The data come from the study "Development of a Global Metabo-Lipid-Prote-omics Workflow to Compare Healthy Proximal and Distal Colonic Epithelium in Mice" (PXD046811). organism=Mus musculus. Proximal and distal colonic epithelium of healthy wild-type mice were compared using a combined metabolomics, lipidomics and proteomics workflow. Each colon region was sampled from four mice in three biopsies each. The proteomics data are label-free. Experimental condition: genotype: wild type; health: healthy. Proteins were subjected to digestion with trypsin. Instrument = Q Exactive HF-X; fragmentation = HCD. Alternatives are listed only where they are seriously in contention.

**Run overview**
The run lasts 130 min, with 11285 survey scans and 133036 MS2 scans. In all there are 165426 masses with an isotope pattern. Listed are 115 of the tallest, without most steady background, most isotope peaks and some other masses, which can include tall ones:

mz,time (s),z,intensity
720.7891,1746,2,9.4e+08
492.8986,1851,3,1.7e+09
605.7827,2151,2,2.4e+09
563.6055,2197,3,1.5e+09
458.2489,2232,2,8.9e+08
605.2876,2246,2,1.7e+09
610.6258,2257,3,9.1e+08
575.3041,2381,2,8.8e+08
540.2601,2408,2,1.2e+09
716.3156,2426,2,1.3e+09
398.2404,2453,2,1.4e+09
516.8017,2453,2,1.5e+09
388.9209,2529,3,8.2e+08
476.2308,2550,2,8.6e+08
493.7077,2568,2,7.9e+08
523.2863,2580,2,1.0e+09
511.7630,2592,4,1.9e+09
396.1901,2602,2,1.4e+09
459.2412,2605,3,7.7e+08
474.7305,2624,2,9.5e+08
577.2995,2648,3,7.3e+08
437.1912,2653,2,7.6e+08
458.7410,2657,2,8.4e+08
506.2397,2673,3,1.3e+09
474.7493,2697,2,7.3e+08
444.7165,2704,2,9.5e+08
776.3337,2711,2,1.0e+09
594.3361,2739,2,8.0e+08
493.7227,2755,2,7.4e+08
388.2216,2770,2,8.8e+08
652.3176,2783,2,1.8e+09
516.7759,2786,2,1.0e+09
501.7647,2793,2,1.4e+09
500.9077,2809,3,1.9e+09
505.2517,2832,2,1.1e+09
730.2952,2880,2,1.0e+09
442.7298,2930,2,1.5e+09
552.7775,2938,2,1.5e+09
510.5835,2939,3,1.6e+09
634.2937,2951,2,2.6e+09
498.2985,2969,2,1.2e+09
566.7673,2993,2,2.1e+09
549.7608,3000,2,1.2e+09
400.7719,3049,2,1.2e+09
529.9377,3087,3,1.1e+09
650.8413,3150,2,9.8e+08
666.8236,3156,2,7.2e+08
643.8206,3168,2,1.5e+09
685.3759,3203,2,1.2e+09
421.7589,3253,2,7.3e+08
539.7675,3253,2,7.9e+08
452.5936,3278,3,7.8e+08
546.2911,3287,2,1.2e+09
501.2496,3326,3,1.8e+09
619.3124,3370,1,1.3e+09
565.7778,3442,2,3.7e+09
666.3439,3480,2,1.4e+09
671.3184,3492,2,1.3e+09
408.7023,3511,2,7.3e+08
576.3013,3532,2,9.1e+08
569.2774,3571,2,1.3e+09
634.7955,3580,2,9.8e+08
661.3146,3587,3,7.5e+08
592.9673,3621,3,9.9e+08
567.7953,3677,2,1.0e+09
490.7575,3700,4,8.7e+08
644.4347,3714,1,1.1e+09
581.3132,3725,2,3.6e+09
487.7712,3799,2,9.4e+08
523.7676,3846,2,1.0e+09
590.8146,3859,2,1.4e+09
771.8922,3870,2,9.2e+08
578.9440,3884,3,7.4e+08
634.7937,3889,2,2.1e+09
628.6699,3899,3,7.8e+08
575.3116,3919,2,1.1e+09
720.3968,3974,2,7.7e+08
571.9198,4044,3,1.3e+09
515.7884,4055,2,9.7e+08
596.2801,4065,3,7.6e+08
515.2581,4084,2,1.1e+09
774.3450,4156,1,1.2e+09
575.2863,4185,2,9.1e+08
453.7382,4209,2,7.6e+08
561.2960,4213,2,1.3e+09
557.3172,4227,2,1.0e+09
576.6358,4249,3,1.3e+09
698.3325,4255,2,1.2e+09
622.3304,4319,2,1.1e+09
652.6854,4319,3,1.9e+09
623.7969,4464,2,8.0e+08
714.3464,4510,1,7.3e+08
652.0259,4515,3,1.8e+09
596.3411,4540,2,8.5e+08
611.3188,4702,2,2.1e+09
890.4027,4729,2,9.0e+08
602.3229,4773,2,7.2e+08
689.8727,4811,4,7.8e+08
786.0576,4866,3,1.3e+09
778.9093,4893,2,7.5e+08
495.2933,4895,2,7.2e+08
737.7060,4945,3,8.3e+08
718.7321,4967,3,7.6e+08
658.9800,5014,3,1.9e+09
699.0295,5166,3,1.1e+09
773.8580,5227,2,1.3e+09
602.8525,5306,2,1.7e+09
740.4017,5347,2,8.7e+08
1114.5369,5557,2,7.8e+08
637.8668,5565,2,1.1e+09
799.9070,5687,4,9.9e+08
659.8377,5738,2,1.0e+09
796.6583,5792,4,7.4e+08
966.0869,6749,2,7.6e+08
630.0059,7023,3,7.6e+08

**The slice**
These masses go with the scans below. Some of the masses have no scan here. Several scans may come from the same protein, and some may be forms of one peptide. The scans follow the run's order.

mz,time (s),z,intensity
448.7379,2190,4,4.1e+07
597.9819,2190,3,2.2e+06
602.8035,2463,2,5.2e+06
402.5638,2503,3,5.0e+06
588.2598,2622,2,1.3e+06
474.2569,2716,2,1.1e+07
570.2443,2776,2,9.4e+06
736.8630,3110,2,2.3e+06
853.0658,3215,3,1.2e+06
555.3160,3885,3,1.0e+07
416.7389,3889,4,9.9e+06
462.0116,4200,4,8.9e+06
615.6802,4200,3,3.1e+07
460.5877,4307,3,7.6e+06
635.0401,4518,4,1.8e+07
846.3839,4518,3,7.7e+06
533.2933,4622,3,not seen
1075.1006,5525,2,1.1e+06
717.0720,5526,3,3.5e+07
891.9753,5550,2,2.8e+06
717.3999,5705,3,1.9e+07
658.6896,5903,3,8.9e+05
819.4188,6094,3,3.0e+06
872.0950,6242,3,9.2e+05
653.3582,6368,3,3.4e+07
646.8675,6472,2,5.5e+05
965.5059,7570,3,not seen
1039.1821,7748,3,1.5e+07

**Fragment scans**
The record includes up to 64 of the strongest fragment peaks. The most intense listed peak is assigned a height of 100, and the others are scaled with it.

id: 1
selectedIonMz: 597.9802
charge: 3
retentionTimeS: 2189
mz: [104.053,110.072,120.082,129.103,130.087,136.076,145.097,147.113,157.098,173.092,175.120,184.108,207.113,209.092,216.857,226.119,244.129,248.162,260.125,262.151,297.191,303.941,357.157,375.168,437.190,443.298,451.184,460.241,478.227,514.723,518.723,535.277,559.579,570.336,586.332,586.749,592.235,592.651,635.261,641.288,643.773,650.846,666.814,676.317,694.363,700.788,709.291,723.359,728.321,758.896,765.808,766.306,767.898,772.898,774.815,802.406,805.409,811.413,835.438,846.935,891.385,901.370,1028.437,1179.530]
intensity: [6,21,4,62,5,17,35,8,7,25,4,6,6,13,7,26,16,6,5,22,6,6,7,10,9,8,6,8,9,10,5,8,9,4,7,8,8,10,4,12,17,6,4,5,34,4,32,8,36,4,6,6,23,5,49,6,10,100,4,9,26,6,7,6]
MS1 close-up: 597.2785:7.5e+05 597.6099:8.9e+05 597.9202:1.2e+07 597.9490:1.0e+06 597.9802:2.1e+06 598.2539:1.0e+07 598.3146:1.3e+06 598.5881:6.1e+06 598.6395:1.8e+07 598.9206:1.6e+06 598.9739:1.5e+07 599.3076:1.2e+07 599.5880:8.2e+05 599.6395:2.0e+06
Proposed sequence: HRVQELGHGC[+57.0215]SALVTK 90%
Protein: Talin-1 (Tln1, P26039)
Peak identities:
129.103,y1-H2O
110.072,Imm-H
147.113,y1
723.359,b13(2+)
248.162,y2
772.898,b14(2+)
130.087,y1-NH3
666.814,b12(2+)
835.438,y8
Apparently also in the isolation window: DKMMNGSHYSYSESR (3+), giving y1 175.120, b2 244.129, y2 262.151, y4 478.227, y5 641.288, y6 728.321, y7 891.385, b8 901.370

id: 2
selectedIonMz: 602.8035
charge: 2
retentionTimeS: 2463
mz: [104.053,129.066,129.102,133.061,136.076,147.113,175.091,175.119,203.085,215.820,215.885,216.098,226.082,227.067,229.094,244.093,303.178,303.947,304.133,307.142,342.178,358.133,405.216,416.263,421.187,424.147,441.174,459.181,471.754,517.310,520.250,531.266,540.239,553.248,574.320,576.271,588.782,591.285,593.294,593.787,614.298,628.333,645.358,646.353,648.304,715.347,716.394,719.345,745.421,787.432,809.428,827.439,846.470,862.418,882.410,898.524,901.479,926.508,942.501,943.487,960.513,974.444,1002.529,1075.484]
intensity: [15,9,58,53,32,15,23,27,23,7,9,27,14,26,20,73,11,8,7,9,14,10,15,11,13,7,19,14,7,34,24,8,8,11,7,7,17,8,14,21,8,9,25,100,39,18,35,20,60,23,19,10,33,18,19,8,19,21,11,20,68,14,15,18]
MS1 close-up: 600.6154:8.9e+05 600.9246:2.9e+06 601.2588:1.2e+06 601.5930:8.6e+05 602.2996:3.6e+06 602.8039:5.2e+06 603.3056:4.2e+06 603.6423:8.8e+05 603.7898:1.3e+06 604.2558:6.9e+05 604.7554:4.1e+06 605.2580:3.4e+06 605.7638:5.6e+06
Proposed sequence: MATNAAAQN[+0.9840]AIK 85% / MATNAAAQ[+0.9840]NAIK 10%
The doubt is over which residue is modified.
Protein: Talin-1 (Tln1, P26039)
Peak identities under the best match:
129.102,y1-H2O
716.394,y7
645.358,y6
203.085,b2
787.432,y8
175.091,a2
901.479,y9
1002.529,y10
104.053,Imm-M
147.113,y1
628.333,y6-NH3
574.320,y5
304.133,b3
Apparently also in the isolation window: DQNTVETLQR (2+), giving y1 175.119, b2 244.093, y2 303.178, y3 416.263, b4 459.181, y4 517.310, y5 646.353, y6 745.421, y7 846.470, y8 960.513

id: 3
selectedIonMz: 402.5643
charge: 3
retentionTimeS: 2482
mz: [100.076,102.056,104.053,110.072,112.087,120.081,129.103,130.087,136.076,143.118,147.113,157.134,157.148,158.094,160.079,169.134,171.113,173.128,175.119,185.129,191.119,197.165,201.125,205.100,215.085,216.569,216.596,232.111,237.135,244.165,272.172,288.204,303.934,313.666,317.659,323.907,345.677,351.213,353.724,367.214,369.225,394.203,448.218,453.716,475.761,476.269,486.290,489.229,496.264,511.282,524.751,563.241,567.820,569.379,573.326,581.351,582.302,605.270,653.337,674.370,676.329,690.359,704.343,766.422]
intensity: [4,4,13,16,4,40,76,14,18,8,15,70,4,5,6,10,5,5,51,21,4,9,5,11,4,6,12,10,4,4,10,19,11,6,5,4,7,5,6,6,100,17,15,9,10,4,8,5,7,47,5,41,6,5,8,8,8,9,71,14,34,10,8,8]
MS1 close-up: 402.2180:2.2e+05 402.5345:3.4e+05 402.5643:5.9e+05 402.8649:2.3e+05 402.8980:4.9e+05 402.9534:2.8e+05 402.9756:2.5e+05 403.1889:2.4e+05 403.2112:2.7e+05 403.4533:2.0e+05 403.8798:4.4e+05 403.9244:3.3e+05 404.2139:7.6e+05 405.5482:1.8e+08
Proposed sequence: ALAVNPRDPPR 98%
Protein: Talin-1 (Tln1, P26039)
Peak identities:
369.225,y3
157.134,a2
175.119,y1
511.282,y9(2+)
185.129,b2
475.761,y8(2+)
272.172,y2
567.820,y10(2+)
158.094,y1-NH3
351.213,y3-H2O
112.087,Imm-R-NH3

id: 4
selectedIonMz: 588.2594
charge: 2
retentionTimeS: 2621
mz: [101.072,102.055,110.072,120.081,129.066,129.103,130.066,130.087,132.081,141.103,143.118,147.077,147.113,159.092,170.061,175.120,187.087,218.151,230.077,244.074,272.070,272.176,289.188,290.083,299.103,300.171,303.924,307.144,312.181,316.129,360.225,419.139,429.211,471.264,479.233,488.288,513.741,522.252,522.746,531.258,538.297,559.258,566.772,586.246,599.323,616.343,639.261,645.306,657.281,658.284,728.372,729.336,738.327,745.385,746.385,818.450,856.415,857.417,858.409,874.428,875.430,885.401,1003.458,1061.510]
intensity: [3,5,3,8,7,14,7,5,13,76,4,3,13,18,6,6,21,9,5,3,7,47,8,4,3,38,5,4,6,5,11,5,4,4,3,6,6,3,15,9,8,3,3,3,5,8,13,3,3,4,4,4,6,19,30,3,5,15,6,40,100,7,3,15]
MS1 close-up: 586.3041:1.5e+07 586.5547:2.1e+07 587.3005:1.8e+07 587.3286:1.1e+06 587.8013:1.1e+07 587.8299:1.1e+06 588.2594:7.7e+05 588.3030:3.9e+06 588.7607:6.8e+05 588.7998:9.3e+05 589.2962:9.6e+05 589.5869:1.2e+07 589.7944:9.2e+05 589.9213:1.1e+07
Proposed sequence: [+43.0058]-EGAETFADHR 25%
Protein: Talin-1 (Tln1, P26039), if the peptide is right
Peak identities:
120.081,Imm-F
175.120,y1
312.181,y2
230.077,b2
102.055,Imm-E
729.336,y6-NH3
645.306,y5
110.072,Imm-H
1003.458,y9

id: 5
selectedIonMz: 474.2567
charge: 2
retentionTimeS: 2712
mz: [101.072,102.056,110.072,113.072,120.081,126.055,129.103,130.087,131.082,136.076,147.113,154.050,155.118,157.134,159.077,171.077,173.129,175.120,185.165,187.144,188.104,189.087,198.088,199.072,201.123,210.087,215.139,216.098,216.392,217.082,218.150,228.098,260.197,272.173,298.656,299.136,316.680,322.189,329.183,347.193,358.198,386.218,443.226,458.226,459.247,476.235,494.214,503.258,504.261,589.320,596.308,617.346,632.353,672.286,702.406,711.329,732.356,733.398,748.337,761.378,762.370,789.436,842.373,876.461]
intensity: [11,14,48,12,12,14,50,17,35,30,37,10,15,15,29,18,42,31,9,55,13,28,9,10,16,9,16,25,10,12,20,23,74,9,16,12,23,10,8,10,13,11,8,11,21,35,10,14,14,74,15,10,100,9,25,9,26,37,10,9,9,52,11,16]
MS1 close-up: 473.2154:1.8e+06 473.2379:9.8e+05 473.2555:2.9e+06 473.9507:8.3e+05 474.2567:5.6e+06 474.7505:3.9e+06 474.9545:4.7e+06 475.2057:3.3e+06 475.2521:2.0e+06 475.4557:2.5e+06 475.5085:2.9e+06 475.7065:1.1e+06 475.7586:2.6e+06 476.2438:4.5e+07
Proposed sequence: ASSLIEEAK 99%
Protein: Talin-1 (Tln1, P26039)
Peak identities:
589.320,y5
789.436,y7
129.103,y1-H2O
147.113,y1
476.235,y4
131.082,a2
159.077,b2
702.406,y6
228.098,b3-H2O
218.150,y2
130.087,y1-NH3
201.123,y2-NH3
876.461,y8
102.056,Imm-E
386.218,y7-H2O(2+)
458.226,y4-H2O
347.193,y3
329.183,y3-H2O
Apparently also in the isolation window: SEEAHAEDSVMDHHFR (4+), giving y1 175.120, b2 217.082, y2 322.189, y3 459.247, y4 596.308, y5 711.329, y6 842.373

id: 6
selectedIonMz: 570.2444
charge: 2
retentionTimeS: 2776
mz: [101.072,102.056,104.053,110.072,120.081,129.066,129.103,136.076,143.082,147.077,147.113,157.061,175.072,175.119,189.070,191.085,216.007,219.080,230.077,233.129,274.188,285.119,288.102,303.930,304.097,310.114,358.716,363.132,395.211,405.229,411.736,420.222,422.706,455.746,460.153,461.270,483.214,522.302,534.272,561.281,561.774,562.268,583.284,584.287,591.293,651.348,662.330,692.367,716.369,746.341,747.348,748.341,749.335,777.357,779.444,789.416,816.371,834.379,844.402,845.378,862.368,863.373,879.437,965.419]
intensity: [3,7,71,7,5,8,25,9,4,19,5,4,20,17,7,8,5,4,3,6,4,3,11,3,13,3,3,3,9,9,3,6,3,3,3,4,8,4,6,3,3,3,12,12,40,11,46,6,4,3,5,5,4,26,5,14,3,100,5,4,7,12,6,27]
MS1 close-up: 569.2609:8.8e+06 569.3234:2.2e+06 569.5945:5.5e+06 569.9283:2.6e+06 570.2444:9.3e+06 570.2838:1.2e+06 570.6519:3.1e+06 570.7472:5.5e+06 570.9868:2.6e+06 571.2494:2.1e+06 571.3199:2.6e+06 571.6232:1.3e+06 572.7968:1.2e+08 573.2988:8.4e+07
Proposed sequence: SSMGDAGEMVR 99%
Protein: Talin-1 (Tln1, P26039) (or a close relative)
Peak identities:
834.379,y8
104.053,Imm-M
662.330,y6
591.293,y5
965.419,y9
777.357,y7
175.072,b2
147.077,a2
175.119,y1
304.097,int. MGD
288.102,b3-H2O
405.229,y3
129.066,int. AG
191.085,int. SM-CO
483.214,y9(2+)
102.056,Imm-E
189.070,int. MG
534.272,y4
274.188,y2
219.080,int. SM
157.061,b2-H2O
460.153,b5-H2O
816.371,y8-H2O
101.072,int. AG-CO
363.132,b4

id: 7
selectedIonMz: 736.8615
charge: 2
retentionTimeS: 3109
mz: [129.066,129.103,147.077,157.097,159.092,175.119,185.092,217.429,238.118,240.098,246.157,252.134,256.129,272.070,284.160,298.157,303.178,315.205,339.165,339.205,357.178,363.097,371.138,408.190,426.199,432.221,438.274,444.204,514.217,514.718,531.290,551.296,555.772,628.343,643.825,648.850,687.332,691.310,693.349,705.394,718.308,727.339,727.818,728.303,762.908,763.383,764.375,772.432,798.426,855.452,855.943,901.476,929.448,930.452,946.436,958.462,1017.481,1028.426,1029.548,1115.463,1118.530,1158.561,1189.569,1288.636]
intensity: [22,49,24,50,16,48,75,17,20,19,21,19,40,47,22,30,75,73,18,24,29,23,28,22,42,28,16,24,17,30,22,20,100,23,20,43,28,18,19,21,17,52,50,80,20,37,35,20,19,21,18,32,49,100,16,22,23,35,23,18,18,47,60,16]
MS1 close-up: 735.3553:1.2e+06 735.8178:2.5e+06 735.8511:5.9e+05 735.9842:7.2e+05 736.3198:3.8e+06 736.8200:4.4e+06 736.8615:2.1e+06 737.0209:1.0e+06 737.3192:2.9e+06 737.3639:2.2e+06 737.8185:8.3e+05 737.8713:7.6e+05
Proposed sequence: SPVC[+57.0215]QEQLVEAGR 99%
Protein: Talin-1 (Tln1, P26039)
Peak identities:
185.092,b2
303.178,y3
1189.569,y10
157.097,a2
175.119,y1
901.476,y8
357.178,int. VEAG
432.221,y4
531.290,y5
284.160,b3
772.432,y7
693.349,y12(2+)
1288.636,y11

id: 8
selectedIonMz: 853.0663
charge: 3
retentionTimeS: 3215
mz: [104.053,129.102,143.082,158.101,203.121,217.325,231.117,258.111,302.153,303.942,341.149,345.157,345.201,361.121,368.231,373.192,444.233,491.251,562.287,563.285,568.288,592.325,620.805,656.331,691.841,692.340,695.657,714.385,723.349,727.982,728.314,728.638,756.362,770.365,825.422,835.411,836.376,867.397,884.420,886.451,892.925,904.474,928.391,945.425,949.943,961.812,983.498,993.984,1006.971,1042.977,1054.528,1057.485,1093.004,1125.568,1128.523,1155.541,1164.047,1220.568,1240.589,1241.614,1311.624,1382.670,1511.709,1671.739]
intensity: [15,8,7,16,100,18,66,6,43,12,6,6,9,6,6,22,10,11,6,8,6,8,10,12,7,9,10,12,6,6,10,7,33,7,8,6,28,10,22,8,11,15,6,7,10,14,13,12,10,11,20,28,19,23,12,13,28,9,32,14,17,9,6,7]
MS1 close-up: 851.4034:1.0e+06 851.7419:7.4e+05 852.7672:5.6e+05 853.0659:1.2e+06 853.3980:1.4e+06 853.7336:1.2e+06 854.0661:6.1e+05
Proposed sequence: MVAAATNNLC[+57.0215]EAAN[+0.9840]AAVQGHASQEK 99%
Protein: Talin-1 (Tln1, P26039)
Peak identities:
203.121,a2
231.117,b2
302.153,b3
756.362,y7
1240.589,y12
1164.047,y23(2+)
836.376,y16(2+)
1057.485,y20(2+)
1125.568,y11
884.420,y8
373.192,b4
1054.528,y10
1093.004,y21(2+)
1311.624,y13
104.053,Imm-M
983.498,y9
1155.541,y23-NH3(2+)
1128.523,y22(2+)
656.331,y13(2+)
892.925,y17(2+)
491.251,y4
620.805,y12(2+)
949.943,y18(2+)
867.397,y8-NH3
444.233,b5
1006.971,y19(2+)
692.340,y14(2+) iso1
1382.670,y14
129.102,y1-H2O
563.285,y11(2+)
886.451,b9
143.082,int. AA
691.841,y14(2+)
1671.739,y16
562.287,y5
1511.709,y15
361.121,int. C[+57.0215]EA
258.111,int. QE

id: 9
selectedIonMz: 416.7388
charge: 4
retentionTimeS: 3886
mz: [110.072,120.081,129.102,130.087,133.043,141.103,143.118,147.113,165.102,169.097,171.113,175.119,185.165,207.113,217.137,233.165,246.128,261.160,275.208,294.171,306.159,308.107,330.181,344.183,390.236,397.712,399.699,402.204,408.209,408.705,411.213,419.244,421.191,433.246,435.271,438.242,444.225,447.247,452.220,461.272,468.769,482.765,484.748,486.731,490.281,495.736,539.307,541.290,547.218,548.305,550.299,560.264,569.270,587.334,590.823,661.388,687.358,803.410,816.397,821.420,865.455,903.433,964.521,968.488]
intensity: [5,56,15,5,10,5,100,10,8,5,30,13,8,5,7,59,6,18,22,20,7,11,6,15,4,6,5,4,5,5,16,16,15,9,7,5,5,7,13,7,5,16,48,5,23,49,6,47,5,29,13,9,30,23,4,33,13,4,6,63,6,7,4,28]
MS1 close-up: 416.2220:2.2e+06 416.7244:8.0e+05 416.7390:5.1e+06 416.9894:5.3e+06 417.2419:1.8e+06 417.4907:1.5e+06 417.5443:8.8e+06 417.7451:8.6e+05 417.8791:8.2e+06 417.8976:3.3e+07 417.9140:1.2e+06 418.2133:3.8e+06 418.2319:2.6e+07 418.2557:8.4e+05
Proposed sequence: VGKVEHGSVALPAIMR 99%
Protein: Talin-1 (Tln1, P26039)
Peak identities:
490.281,y4
587.334,y5
294.171,y5(2+)
482.765,b10(2+)
419.244,y3
129.102,a2
175.119,y1
306.159,y2
447.247,b9(2+)
397.712,b8(2+)
539.307,b11(2+)
110.072,Imm-H
438.242,b9-H2O(2+)
964.521,b10
Apparently also in the isolation window: IFSSEHDIFR (3+), giving b2 261.160, y3 435.271, y4 550.299, y5 687.358, y6 816.397, y7 903.433

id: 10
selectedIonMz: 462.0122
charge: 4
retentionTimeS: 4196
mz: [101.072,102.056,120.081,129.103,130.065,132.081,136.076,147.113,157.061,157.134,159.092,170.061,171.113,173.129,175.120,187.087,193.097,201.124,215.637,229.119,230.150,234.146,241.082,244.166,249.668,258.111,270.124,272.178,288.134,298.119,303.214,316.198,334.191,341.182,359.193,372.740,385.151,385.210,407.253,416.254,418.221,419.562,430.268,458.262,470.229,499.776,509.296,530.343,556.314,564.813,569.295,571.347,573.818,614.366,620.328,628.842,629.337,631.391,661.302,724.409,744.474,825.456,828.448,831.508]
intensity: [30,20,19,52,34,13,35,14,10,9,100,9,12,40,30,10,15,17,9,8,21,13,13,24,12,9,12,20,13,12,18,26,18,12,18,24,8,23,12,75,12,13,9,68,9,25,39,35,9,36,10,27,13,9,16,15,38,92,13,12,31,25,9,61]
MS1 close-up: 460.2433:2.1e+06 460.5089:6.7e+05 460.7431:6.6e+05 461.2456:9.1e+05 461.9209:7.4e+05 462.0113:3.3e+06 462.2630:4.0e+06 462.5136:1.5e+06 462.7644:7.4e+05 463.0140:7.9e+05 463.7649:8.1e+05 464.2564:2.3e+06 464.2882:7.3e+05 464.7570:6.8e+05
Proposed sequence: TKEVIQEWSLTNIKR 99%
Protein: Talin-1 (Tln1, P26039)
Peak identities:
159.092,Imm-W
631.391,y5
416.254,y7(2+)
458.262,b4
831.508,y7
173.129,int. SL-CO
509.296,y8(2+)
629.337,y10-NH3(2+)
564.813,y9-H2O(2+)
530.343,y4
744.474,y6
175.120,y1
101.072,Imm-Q
571.347,b5
316.198,y5(2+)
372.740,y6(2+)
230.150,b2
102.056,Imm-E
303.214,y2
359.193,b3
201.124,int. SL
628.842,y10-H2O(2+)
573.818,y9(2+)
407.253,y7-H2O(2+)
341.182,b3-H2O
828.448,b7
430.268,a4
258.111,int. QE
614.366,y5-NH3
229.119,int. EV

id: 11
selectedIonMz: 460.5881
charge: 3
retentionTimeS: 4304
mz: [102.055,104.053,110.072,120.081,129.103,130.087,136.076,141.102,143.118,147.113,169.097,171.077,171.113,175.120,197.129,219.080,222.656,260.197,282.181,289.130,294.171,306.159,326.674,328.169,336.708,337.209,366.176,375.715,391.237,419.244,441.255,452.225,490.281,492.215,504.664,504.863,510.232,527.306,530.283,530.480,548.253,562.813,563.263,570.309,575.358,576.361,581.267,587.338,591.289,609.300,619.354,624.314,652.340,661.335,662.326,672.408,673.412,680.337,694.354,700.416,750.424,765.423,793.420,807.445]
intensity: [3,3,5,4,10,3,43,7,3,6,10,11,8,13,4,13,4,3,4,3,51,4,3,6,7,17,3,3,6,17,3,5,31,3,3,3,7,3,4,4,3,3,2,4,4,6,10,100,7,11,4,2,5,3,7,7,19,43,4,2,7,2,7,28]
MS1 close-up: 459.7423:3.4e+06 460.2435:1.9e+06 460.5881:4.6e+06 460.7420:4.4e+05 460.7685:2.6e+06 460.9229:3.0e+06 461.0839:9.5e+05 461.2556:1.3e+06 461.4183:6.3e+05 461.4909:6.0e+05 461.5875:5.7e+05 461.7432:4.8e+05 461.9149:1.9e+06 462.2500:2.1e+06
Relative to scan 9, the neutral mass is about 284.18 Da lighter. Recurring here: scan 9's y1, y2, y3, y4, y5 and y5(2+). Shifted by that mass: that scan's b10 to 680.337 (b7 here).
Proposed sequence: VEHGSVALPAIMR 99%
Protein: Talin-1 (Tln1, P26039)
Peak identities:
587.338,y5
294.171,y5(2+)
680.337,b7
490.281,y4
419.244,y3
175.120,y1
609.300,b6
169.097,int. PA
141.102,int. PA-CO
510.232,b5
793.420,b8
591.289,b6-H2O
662.326,b7-H2O
652.340,a7
110.072,Imm-H
570.309,y5-NH3
282.181,int. ALP
306.159,y2
492.215,b5-H2O
366.176,b3
289.130,y2-NH3
102.055,Imm-E
104.053,Imm-M
700.416,y6
765.423,a8
Apparently also in the isolation window: IGYPVMIK (2+), giving y1 147.113, b2 171.113, y2 260.197, y3 391.237, b6 661.335, y6 750.424, y7 807.445

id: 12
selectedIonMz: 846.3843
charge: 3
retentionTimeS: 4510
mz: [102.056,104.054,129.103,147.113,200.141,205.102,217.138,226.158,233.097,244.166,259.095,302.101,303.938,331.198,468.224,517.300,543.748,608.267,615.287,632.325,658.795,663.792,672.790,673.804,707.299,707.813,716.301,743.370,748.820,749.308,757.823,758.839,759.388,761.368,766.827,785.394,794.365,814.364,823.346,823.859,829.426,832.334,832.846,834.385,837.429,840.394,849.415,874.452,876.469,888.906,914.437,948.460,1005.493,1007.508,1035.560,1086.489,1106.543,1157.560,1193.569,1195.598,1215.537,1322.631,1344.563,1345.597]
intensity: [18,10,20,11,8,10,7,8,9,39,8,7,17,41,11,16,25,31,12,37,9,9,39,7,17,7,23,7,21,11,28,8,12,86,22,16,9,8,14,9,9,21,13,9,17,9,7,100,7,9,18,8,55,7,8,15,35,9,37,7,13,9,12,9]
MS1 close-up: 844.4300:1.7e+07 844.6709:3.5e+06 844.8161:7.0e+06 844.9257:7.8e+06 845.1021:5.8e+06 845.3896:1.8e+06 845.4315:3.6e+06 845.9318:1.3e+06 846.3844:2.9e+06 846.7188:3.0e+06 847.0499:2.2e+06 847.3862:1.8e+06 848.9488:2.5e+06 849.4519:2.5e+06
Proposed sequence: SKDHFGLEGDEESTMLEDSVSPK 99%
Protein: Talin-1 (Tln1, P26039)
Peak identities:
874.452,y8
761.368,y7
1005.493,y9
331.198,y3
244.166,y2
672.790,b12(2+)
1193.569,y11
632.325,y6
1106.543,y10
608.267,b11(2+)
757.823,b14-H2O(2+)
543.748,b10(2+)
716.301,b13(2+)
766.827,b14(2+)
129.103,y1-H2O
914.437,b8
102.056,Imm-E
707.299,b13-H2O(2+)
517.300,y5
785.394,b7
1086.489,b10
823.346,b15-H2O(2+)
1215.537,b11
1344.563,b12
615.287,b5
147.113,y1
468.224,b4
104.054,Imm-M
205.102,int. TM-CO
1322.631,y12
233.097,int. TM
663.792,b12-H2O(2+)
259.095,int. EE
302.101,int. EGD

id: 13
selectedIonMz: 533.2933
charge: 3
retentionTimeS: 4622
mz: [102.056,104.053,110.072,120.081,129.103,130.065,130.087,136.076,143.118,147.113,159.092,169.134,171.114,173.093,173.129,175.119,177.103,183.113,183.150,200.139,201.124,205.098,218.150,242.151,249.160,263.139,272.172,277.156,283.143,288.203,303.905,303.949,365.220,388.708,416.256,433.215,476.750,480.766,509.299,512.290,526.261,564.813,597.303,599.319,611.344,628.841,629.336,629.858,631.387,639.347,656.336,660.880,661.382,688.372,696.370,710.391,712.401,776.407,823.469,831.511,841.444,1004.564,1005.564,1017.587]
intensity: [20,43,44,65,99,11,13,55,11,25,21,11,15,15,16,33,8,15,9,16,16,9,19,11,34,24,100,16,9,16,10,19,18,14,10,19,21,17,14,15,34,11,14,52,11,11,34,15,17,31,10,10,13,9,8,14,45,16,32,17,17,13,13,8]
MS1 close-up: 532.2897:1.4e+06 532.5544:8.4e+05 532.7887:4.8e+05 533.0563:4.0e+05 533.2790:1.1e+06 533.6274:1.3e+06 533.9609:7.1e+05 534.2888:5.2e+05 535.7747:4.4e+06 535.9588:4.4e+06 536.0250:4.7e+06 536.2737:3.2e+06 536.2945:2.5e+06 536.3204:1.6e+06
Proposed sequence: EVIQE[-18.0106]WSLTNIKR 40% / FERVLMRVGYQAK at M+1 5%
Different peptides fit this precursor.
Protein: Talin-1 (Tln1, P26039), if the peptide is right
Peak identities under the best match:
175.119,y1
159.092,Imm-W
102.056,a1
831.511,y7
631.387,y5
200.139,y3-NH3(2+)
201.124,a2
509.299,y8(2+)
628.841,y10(2+)
564.813,y9(2+)
416.256,y7(2+)
1017.587,y8

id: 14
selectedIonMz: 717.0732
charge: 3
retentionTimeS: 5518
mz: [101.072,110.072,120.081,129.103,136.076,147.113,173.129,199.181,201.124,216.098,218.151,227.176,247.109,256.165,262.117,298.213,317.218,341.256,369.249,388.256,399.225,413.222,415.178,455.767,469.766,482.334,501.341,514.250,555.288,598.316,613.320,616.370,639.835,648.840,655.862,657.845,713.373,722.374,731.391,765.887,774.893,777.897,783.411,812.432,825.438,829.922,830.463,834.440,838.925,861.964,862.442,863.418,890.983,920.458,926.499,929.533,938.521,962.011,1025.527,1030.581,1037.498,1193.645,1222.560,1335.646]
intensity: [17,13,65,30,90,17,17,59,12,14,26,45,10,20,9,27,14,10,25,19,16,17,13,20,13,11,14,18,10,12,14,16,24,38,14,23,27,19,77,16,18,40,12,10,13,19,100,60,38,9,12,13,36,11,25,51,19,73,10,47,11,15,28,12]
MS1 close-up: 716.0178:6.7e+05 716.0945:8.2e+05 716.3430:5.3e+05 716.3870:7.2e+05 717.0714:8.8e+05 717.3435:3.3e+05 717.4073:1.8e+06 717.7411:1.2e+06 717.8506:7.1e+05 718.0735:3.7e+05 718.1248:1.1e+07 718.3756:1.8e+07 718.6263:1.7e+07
Proposed sequence: LLAALLEDEGGNGRPLLQAAK 90%
Protein: Talin-1 (Tln1, P26039)
Peak identities:
962.011,y19(2+)
834.440,y16(2+)
199.181,a2
227.176,b2
777.897,y15(2+)
890.983,y17(2+)
129.103,y1-H2O
713.373,y14(2+)
298.213,b3
218.151,y2
926.499,y18(2+)
369.249,b4
256.165,int. LAA
147.113,y1
101.072,Imm-Q
655.862,y13(2+)
825.438,y16-H2O(2+)
201.124,y2-NH3
482.334,b5
341.256,a4

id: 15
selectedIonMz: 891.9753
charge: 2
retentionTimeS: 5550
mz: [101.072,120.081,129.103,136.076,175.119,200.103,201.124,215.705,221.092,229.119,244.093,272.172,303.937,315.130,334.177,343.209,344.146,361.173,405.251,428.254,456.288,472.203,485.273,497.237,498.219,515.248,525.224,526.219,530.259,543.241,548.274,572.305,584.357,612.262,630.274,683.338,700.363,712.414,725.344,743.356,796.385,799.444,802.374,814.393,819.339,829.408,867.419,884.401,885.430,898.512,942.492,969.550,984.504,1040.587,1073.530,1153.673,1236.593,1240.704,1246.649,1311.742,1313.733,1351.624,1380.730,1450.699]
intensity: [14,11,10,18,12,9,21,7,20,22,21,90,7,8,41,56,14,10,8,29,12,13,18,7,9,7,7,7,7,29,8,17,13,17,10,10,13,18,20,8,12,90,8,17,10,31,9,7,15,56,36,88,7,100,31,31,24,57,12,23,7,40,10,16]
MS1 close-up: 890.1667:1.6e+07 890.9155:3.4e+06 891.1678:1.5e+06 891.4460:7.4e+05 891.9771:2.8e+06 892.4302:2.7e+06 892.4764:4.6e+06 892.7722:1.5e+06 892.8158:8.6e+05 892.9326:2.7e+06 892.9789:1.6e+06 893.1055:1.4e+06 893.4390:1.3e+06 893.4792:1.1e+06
Proposed sequence: DLDQASLAAVSQQLAPR 99%
Protein: Talin-1 (Tln1, P26039)
Peak identities:
1040.587,y10
272.172,y2
799.444,y7
969.550,y9
1240.704,y12
898.512,y8
343.209,y3
1153.673,y11
543.241,b5
1311.742,y13
229.119,b2
244.093,int. DQ
201.124,a2
725.344,b7-H2O
712.414,y6
485.273,y9(2+)
612.262,b6-H2O
814.393,b8
885.430,b9
344.146,b3
101.072,Imm-Q
472.203,b4
584.357,y5
796.385,b8-H2O
175.119,y1
630.274,b6
867.419,b9-H2O
200.103,int. QA
315.130,int. DQA
743.356,b7
984.504,b10
515.248,a5
526.219,b5-NH3

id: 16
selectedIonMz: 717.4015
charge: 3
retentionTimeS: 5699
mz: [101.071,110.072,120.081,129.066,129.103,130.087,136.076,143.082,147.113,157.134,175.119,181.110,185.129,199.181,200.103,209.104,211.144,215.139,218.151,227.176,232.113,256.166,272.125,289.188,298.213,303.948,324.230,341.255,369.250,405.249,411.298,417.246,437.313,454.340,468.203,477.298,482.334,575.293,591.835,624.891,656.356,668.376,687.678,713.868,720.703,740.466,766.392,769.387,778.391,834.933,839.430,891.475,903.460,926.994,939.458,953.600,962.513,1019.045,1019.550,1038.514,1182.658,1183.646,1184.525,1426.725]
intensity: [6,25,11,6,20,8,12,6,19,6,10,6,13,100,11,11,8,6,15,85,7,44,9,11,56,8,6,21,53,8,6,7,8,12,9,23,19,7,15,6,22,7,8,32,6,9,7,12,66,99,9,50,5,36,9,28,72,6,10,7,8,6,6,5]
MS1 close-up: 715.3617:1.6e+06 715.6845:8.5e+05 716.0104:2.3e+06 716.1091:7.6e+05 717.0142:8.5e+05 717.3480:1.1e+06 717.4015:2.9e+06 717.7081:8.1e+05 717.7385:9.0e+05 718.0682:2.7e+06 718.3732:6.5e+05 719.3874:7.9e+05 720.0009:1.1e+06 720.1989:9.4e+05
Relative to scan 14, the neutral mass is about 0.98 Da heavier. The peaks in common include that scan's b2, b3, b4, b5, y1 and y2. Moved by the same mass, divided by the ion's charge: that scan's y13(2+) to 656.356, y14(2+) to 713.868, y15(2+) to 778.391, y16(2+) to 834.933, y17(2+) to 891.475.
Proposed sequence: LLAALLEDEGGN[+0.9840]GRPLLQAAK 98%
Protein: Talin-1 (Tln1, P26039)
Peak identities:
199.181,a2
834.933,y16(2+)
227.176,b2
962.513,y19(2+)
778.391,y15(2+)
298.213,b3
369.250,b4
891.475,y17(2+)
256.166,int. LAA
926.994,y18(2+)
713.868,y14(2+)
477.298,y9(2+)
656.356,y13(2+)
341.255,a4
129.103,y1-H2O
482.334,b5
147.113,y1
591.835,y12(2+)
218.151,y2
185.129,int. LA
769.387,y15-H2O(2+)
454.340,a5
200.103,int. QA
289.188,y3
1019.550,y20(2+) iso1
740.466,y7
130.087,y1-NH3
211.144,int. PL
1182.658,y12
417.246,y4
157.134,int. LA-CO
324.230,int. PLL
143.082,int. AA
1019.045,y20(2+)
101.071,Imm-Q
1426.725,y14

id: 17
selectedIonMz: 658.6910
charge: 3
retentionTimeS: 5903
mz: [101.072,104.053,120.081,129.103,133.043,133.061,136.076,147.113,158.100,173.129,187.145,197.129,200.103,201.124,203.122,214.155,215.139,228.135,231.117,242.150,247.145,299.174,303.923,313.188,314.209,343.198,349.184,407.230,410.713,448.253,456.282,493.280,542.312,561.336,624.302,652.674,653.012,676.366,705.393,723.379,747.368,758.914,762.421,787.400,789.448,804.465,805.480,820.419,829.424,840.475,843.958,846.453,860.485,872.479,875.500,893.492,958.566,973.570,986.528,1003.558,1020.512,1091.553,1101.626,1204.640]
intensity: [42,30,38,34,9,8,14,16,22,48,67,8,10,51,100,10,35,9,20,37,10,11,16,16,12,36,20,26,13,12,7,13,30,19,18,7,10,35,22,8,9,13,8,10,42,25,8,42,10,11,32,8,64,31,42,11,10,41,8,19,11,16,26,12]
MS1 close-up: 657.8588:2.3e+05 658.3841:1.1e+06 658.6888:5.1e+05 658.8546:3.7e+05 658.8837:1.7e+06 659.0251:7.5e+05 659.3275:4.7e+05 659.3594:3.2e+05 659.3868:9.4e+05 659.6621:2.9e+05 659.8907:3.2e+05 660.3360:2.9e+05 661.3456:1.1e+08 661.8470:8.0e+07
Proposed sequence: MVGGIAQIIAAQEEM[+15.9949]LRK 90%
Protein: Talin-1 (Tln1, P26039)
Peak identities:
203.122,a2
101.072,Imm-Q
242.150,int. GIA
129.103,y1-H2O
872.479,y16(2+)
104.053,Imm-M
231.117,b2
313.188,int. IAQ
1091.553,y9
147.113,y1
758.914,y13(2+)
1204.640,y10
299.174,int. GGIA
840.475,y16-CH4SO(2+)
1020.512,y8
653.012,prec-NH3(3+)
228.135,int. GGI
Apparently also in the isolation window: TLQLALDLVSSR (2+), giving b2 215.139, b3 343.198, y3 349.184, y4 448.253, b4 456.282, y5 561.336, y6 676.366, y7 789.448, y8 860.485, y9 973.570, y10 1101.626

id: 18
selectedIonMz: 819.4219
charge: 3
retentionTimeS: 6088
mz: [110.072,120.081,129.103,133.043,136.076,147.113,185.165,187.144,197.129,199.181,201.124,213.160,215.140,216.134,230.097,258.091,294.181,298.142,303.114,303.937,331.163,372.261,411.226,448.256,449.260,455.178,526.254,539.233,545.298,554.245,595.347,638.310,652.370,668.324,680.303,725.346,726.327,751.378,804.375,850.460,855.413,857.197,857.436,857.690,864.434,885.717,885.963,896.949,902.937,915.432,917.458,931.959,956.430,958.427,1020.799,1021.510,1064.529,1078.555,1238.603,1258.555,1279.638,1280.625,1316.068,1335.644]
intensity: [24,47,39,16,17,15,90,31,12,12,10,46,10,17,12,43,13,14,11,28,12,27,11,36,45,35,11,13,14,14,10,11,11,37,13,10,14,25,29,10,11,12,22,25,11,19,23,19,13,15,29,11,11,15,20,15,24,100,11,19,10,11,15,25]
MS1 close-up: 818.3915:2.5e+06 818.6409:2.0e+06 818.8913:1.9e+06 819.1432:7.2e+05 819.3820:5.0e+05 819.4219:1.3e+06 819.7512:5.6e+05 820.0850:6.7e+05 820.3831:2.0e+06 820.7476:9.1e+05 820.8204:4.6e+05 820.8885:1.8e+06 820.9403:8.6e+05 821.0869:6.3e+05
Proposed sequence: IPEALAGPPNDFGLFLSDDDPKK 90%
Protein: Talin-1 (Tln1, P26039)
Peak identities:
120.081,Imm-F
129.103,y1-H2O
917.458,y8
804.375,y7
372.261,y3
1064.529,y9
147.113,y1
902.937,y16(2+)
411.226,b4
652.370,b7
595.347,b6
1279.638,b13

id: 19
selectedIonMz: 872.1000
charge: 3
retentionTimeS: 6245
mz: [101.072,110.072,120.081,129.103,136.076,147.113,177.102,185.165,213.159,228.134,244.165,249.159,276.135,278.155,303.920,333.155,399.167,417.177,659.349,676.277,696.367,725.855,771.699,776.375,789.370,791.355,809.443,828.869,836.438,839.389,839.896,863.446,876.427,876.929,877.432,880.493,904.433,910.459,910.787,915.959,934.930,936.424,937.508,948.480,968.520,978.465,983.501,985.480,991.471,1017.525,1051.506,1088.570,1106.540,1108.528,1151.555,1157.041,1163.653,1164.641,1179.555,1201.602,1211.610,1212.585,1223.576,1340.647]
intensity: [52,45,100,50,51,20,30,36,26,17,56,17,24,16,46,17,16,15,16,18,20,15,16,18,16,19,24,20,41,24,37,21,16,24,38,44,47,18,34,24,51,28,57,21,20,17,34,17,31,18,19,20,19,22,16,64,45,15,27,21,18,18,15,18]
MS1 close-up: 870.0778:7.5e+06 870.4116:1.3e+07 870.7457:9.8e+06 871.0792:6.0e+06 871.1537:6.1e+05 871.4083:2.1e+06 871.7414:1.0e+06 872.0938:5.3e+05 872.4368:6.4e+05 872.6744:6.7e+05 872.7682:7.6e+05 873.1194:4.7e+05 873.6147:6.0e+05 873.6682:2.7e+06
Proposed sequence: ERIPEALAGPPNDFGLFLSDDDPK at M+1 65% / ERIPEALAGPPN[+0.9840]DFGLFLSDDDPK 25%
Either deamidation, or the instrument picked a heavier isotope.
Protein: Talin-1 (Tln1, P26039)
Peak identities under the best match:
120.081,Imm-F
937.508,b9
244.165,y2
129.103,y1-H2O
880.493,b8
936.424,y8
809.443,b7
147.113,y1
696.367,b6
1106.540,y10
1017.525,b10-NH3
676.277,y6
789.370,y7

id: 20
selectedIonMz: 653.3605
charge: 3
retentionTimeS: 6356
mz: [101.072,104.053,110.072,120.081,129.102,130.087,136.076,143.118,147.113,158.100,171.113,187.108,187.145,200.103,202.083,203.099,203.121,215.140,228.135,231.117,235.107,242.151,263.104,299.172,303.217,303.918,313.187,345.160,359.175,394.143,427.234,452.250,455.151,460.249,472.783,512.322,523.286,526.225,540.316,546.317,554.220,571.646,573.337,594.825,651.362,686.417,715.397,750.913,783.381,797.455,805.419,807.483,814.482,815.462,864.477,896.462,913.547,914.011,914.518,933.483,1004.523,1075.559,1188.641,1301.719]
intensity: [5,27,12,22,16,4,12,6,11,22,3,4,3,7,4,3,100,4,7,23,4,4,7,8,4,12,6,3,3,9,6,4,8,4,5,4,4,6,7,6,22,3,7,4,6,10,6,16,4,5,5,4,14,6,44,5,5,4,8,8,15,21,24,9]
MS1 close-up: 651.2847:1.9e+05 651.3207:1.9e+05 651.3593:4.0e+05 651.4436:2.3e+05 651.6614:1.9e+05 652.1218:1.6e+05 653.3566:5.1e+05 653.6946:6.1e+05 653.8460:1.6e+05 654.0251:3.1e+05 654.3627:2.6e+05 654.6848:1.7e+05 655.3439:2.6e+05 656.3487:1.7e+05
Relative to scan 17, the neutral mass is about 15.99 Da lighter. Recurring here: scan 17's b2 and y1. Moved by the same mass, divided by the ion's charge: that scan's y8 to 1004.523, y9 to 1075.559, y10 to 1188.641, y13(2+) to 750.913, y16(2+) to 864.477.
Proposed sequence: MVGGIAQIIAAQEEMLRK 99%
Protein: Talin-1 (Tln1, P26039)
Peak identities:
203.121,a2
864.477,y16(2+)
104.053,Imm-M
1188.641,y10
231.117,b2
1075.559,y9
750.913,y13(2+)
129.102,y1-H2O
1004.523,y8
147.113,y1
1301.719,y11
299.172,int. GGIA
933.483,y7
914.518,y17(2+) iso1
228.135,int. GGI
200.103,int. AQ
143.118,int. GI-CO
313.187,int. IAQ
651.362,y11(2+)
715.397,y12(2+)
805.419,y6
101.072,Imm-Q
914.011,y17(2+)
303.217,y2
594.825,y10(2+)
242.151,int. QI
130.087,y1-NH3
171.113,int. GI
345.160,b4
Apparently also in the isolation window: FDMVQLIDVAR (2+), giving b2 263.104, b3 394.143, y4 460.249, y5 573.337, y6 686.417, y7 814.482, y8 913.547

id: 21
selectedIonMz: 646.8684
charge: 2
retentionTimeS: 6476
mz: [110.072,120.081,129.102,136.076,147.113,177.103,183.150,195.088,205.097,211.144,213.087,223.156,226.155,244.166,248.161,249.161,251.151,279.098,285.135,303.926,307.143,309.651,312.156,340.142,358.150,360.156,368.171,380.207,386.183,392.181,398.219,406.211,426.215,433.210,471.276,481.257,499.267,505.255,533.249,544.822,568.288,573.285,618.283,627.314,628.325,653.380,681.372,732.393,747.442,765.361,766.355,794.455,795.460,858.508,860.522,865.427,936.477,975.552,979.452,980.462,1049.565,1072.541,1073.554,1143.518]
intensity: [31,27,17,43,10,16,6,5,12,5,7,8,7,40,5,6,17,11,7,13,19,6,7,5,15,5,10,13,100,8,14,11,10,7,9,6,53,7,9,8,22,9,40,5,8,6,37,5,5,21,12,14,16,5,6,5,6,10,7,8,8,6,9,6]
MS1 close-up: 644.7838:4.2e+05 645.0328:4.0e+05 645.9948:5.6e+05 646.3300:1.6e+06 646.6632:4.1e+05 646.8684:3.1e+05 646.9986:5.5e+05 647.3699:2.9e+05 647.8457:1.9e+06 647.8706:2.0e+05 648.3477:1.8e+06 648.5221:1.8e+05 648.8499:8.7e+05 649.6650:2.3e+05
Proposed sequence: GFLDLKDFLPK 99%
Protein: Talin-1 (Tln1, P26039)
Peak identities:
244.166,y2
120.081,Imm-F
129.102,y1-H2O
177.103,a2
205.097,b2
975.552,y8
147.113,y1
544.822,y9(2+)
1049.565,b9
226.155,y2-H2O
433.210,b4
860.522,y7
936.477,b8
747.442,y6

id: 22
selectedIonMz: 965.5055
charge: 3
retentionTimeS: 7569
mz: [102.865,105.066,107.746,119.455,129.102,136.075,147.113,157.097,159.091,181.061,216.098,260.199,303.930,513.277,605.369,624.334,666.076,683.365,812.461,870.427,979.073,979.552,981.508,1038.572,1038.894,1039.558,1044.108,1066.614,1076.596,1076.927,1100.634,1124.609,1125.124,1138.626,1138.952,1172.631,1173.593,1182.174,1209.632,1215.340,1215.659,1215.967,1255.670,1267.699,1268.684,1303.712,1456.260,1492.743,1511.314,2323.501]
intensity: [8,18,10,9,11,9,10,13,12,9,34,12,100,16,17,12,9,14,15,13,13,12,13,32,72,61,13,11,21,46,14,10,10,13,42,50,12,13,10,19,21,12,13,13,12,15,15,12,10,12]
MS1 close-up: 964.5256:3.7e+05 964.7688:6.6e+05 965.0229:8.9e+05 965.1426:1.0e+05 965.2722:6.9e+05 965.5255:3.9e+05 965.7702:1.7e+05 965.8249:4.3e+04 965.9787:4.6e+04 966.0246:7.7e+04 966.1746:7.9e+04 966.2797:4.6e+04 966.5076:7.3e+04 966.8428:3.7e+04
Proposed sequence: EC[+57.0215]ANGYLELLDHVLLTLQKPN[+0.9840]PDLK 25% / EC[+57.0215]ANGYLELLDHVLLTLQ[+0.9840]KPNPDLK 15% / EC[+57.0215]AN[+0.9840]GYLELLDHVLLTLQKPNPDLK 5%
The doubt is over which residue is modified.
Protein: Talin-1 (Tln1, P26039), if the peptide is right
Peak identities under the best match:
812.461,y7
1100.634,y19(2+)
1044.108,y18(2+)
1182.174,y20(2+)
1267.699,y22(2+)
260.199,y2
979.552,y17(2+)
129.102,y1-H2O
147.113,y1
136.075,Imm-Y

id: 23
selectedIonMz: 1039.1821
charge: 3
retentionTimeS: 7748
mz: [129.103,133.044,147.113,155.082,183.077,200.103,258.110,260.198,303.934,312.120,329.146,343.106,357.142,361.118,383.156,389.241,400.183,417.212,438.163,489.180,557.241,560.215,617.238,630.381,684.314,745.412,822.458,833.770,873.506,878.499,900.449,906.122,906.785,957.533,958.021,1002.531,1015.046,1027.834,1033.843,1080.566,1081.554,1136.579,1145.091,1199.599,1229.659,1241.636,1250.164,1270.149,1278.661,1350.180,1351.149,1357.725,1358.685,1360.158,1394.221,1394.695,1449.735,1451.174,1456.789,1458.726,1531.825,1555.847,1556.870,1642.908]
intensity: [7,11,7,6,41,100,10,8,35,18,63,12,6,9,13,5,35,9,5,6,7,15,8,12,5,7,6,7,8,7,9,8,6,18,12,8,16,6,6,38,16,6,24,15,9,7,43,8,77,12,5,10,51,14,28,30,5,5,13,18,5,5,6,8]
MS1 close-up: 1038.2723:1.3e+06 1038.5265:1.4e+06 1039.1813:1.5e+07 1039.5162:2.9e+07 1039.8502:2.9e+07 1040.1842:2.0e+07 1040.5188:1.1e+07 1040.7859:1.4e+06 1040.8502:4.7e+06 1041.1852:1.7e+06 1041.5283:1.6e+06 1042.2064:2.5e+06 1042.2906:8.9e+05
Proposed sequence: AQEAC[+57.0215]GPLEMDSALSVVQNLEKDLQEIK 99%
Protein: Talin-1 (Tln1, P26039)
Peak identities:
200.103,b2
1278.661,y23(2+)
329.146,b3
1358.685,y24(2+)
1250.164,y22(2+)
183.077,b2-NH3
1080.566,y19(2+)
400.183,b4
1145.091,y20(2+)
1458.726,y26(2+)
312.120,b3-NH3
957.533,y17(2+)
1015.046,y18(2+)
560.215,b5
1456.789,y12
383.156,b4-NH3
630.381,y5
1350.180,y24-NH3(2+)
343.106,int. EAC[+57.0215]-H2O
133.044,Imm-C(cam)
1357.725,y11
258.110,int. QE
361.118,int. EAC[+57.0215]
873.506,y7
1270.149,y23-NH3(2+)
260.198,y2
617.238,b6
1642.908,y14
129.103,y1-H2O
745.412,y6
147.113,y1
1241.636,y22-NH3(2+)
878.499,y15(2+)
1136.579,y20-NH3(2+)
155.082,int. GP
489.180,int. QEAC[+57.0215]
1449.735,y26-H2O(2+)
389.241,y3

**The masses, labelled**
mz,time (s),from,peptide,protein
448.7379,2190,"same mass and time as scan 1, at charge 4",HRVQELGHGC[+57.0215]SALVTK,Tln1
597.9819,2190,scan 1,HRVQELGHGC[+57.0215]SALVTK,Tln1
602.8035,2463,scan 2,MATNAAAQN[+0.9840]AIK (site uncertain),Tln1
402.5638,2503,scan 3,ALAVNPRDPPR,Tln1
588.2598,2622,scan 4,[+43.0058]-EGAETFADHR (only a guess),"Tln1, if the peptide is right"
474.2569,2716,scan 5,ASSLIEEAK,Tln1
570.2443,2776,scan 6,SSMGDAGEMVR,Tln1 (or a close relative)
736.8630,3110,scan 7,SPVC[+57.0215]QEQLVEAGR,Tln1
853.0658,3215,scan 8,MVAAATNNLC[+57.0215]EAAN[+0.9840]AAVQGHASQEK,Tln1
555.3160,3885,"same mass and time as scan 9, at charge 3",VGKVEHGSVALPAIMR,Tln1
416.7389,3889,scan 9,VGKVEHGSVALPAIMR,Tln1
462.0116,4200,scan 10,TKEVIQEWSLTNIKR,Tln1
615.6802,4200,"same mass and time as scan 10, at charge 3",TKEVIQEWSLTNIKR,Tln1
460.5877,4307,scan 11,VEHGSVALPAIMR,Tln1
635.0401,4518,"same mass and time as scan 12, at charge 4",SKDHFGLEGDEESTMLEDSVSPK,Tln1
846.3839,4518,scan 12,SKDHFGLEGDEESTMLEDSVSPK,Tln1
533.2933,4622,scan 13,EVIQE[-18.0106]WSLTNIKR (only a guess),"Tln1, if the peptide is right"
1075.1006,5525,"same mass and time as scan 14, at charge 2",LLAALLEDEGGNGRPLLQAAK,Tln1
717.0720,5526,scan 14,LLAALLEDEGGNGRPLLQAAK,Tln1
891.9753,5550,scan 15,DLDQASLAAVSQQLAPR,Tln1
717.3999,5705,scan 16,LLAALLEDEGGN[+0.9840]GRPLLQAAK,Tln1
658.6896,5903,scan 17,MVGGIAQIIAAQEEM[+15.9949]LRK,Tln1
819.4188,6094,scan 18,IPEALAGPPNDFGLFLSDDDPKK,Tln1
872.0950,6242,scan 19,ERIPEALAGPPNDFGLFLSDDDPK at M+1 (uncertain),Tln1
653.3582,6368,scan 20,MVGGIAQIIAAQEEMLRK,Tln1
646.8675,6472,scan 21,GFLDLKDFLPK,Tln1
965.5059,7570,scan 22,EC[+57.0215]ANGYLELLDHVLLTLQKPN[+0.9840]PDLK (only a guess),"Tln1, if the peptide is right"
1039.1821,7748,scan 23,AQEAC[+57.0215]GPLEMDSALSVVQNLEKDLQEIK,Tln1

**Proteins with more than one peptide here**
- Scans 1, 2, 3, 5, 6, 7, 8, 9, 10, 11, 12, 14, 15, 16, 17, 18, 19, 20, 21 and 23: 18 peptides of Talin-1 (Tln1, P26039). These scans cover residues 34-58, 258-268, 344-358, 405-427, 439-454, 593-613, 729-741, 814-824, 899-910, 1041-1068, 1162-1170, 1619-1629, 1674-1690, 1918-1933, 2399-2423 and 2494-2511 of its 2541 residues. 1 of the peptides could also come from a close relative. Scans 4, 13 and 22 may belong here too.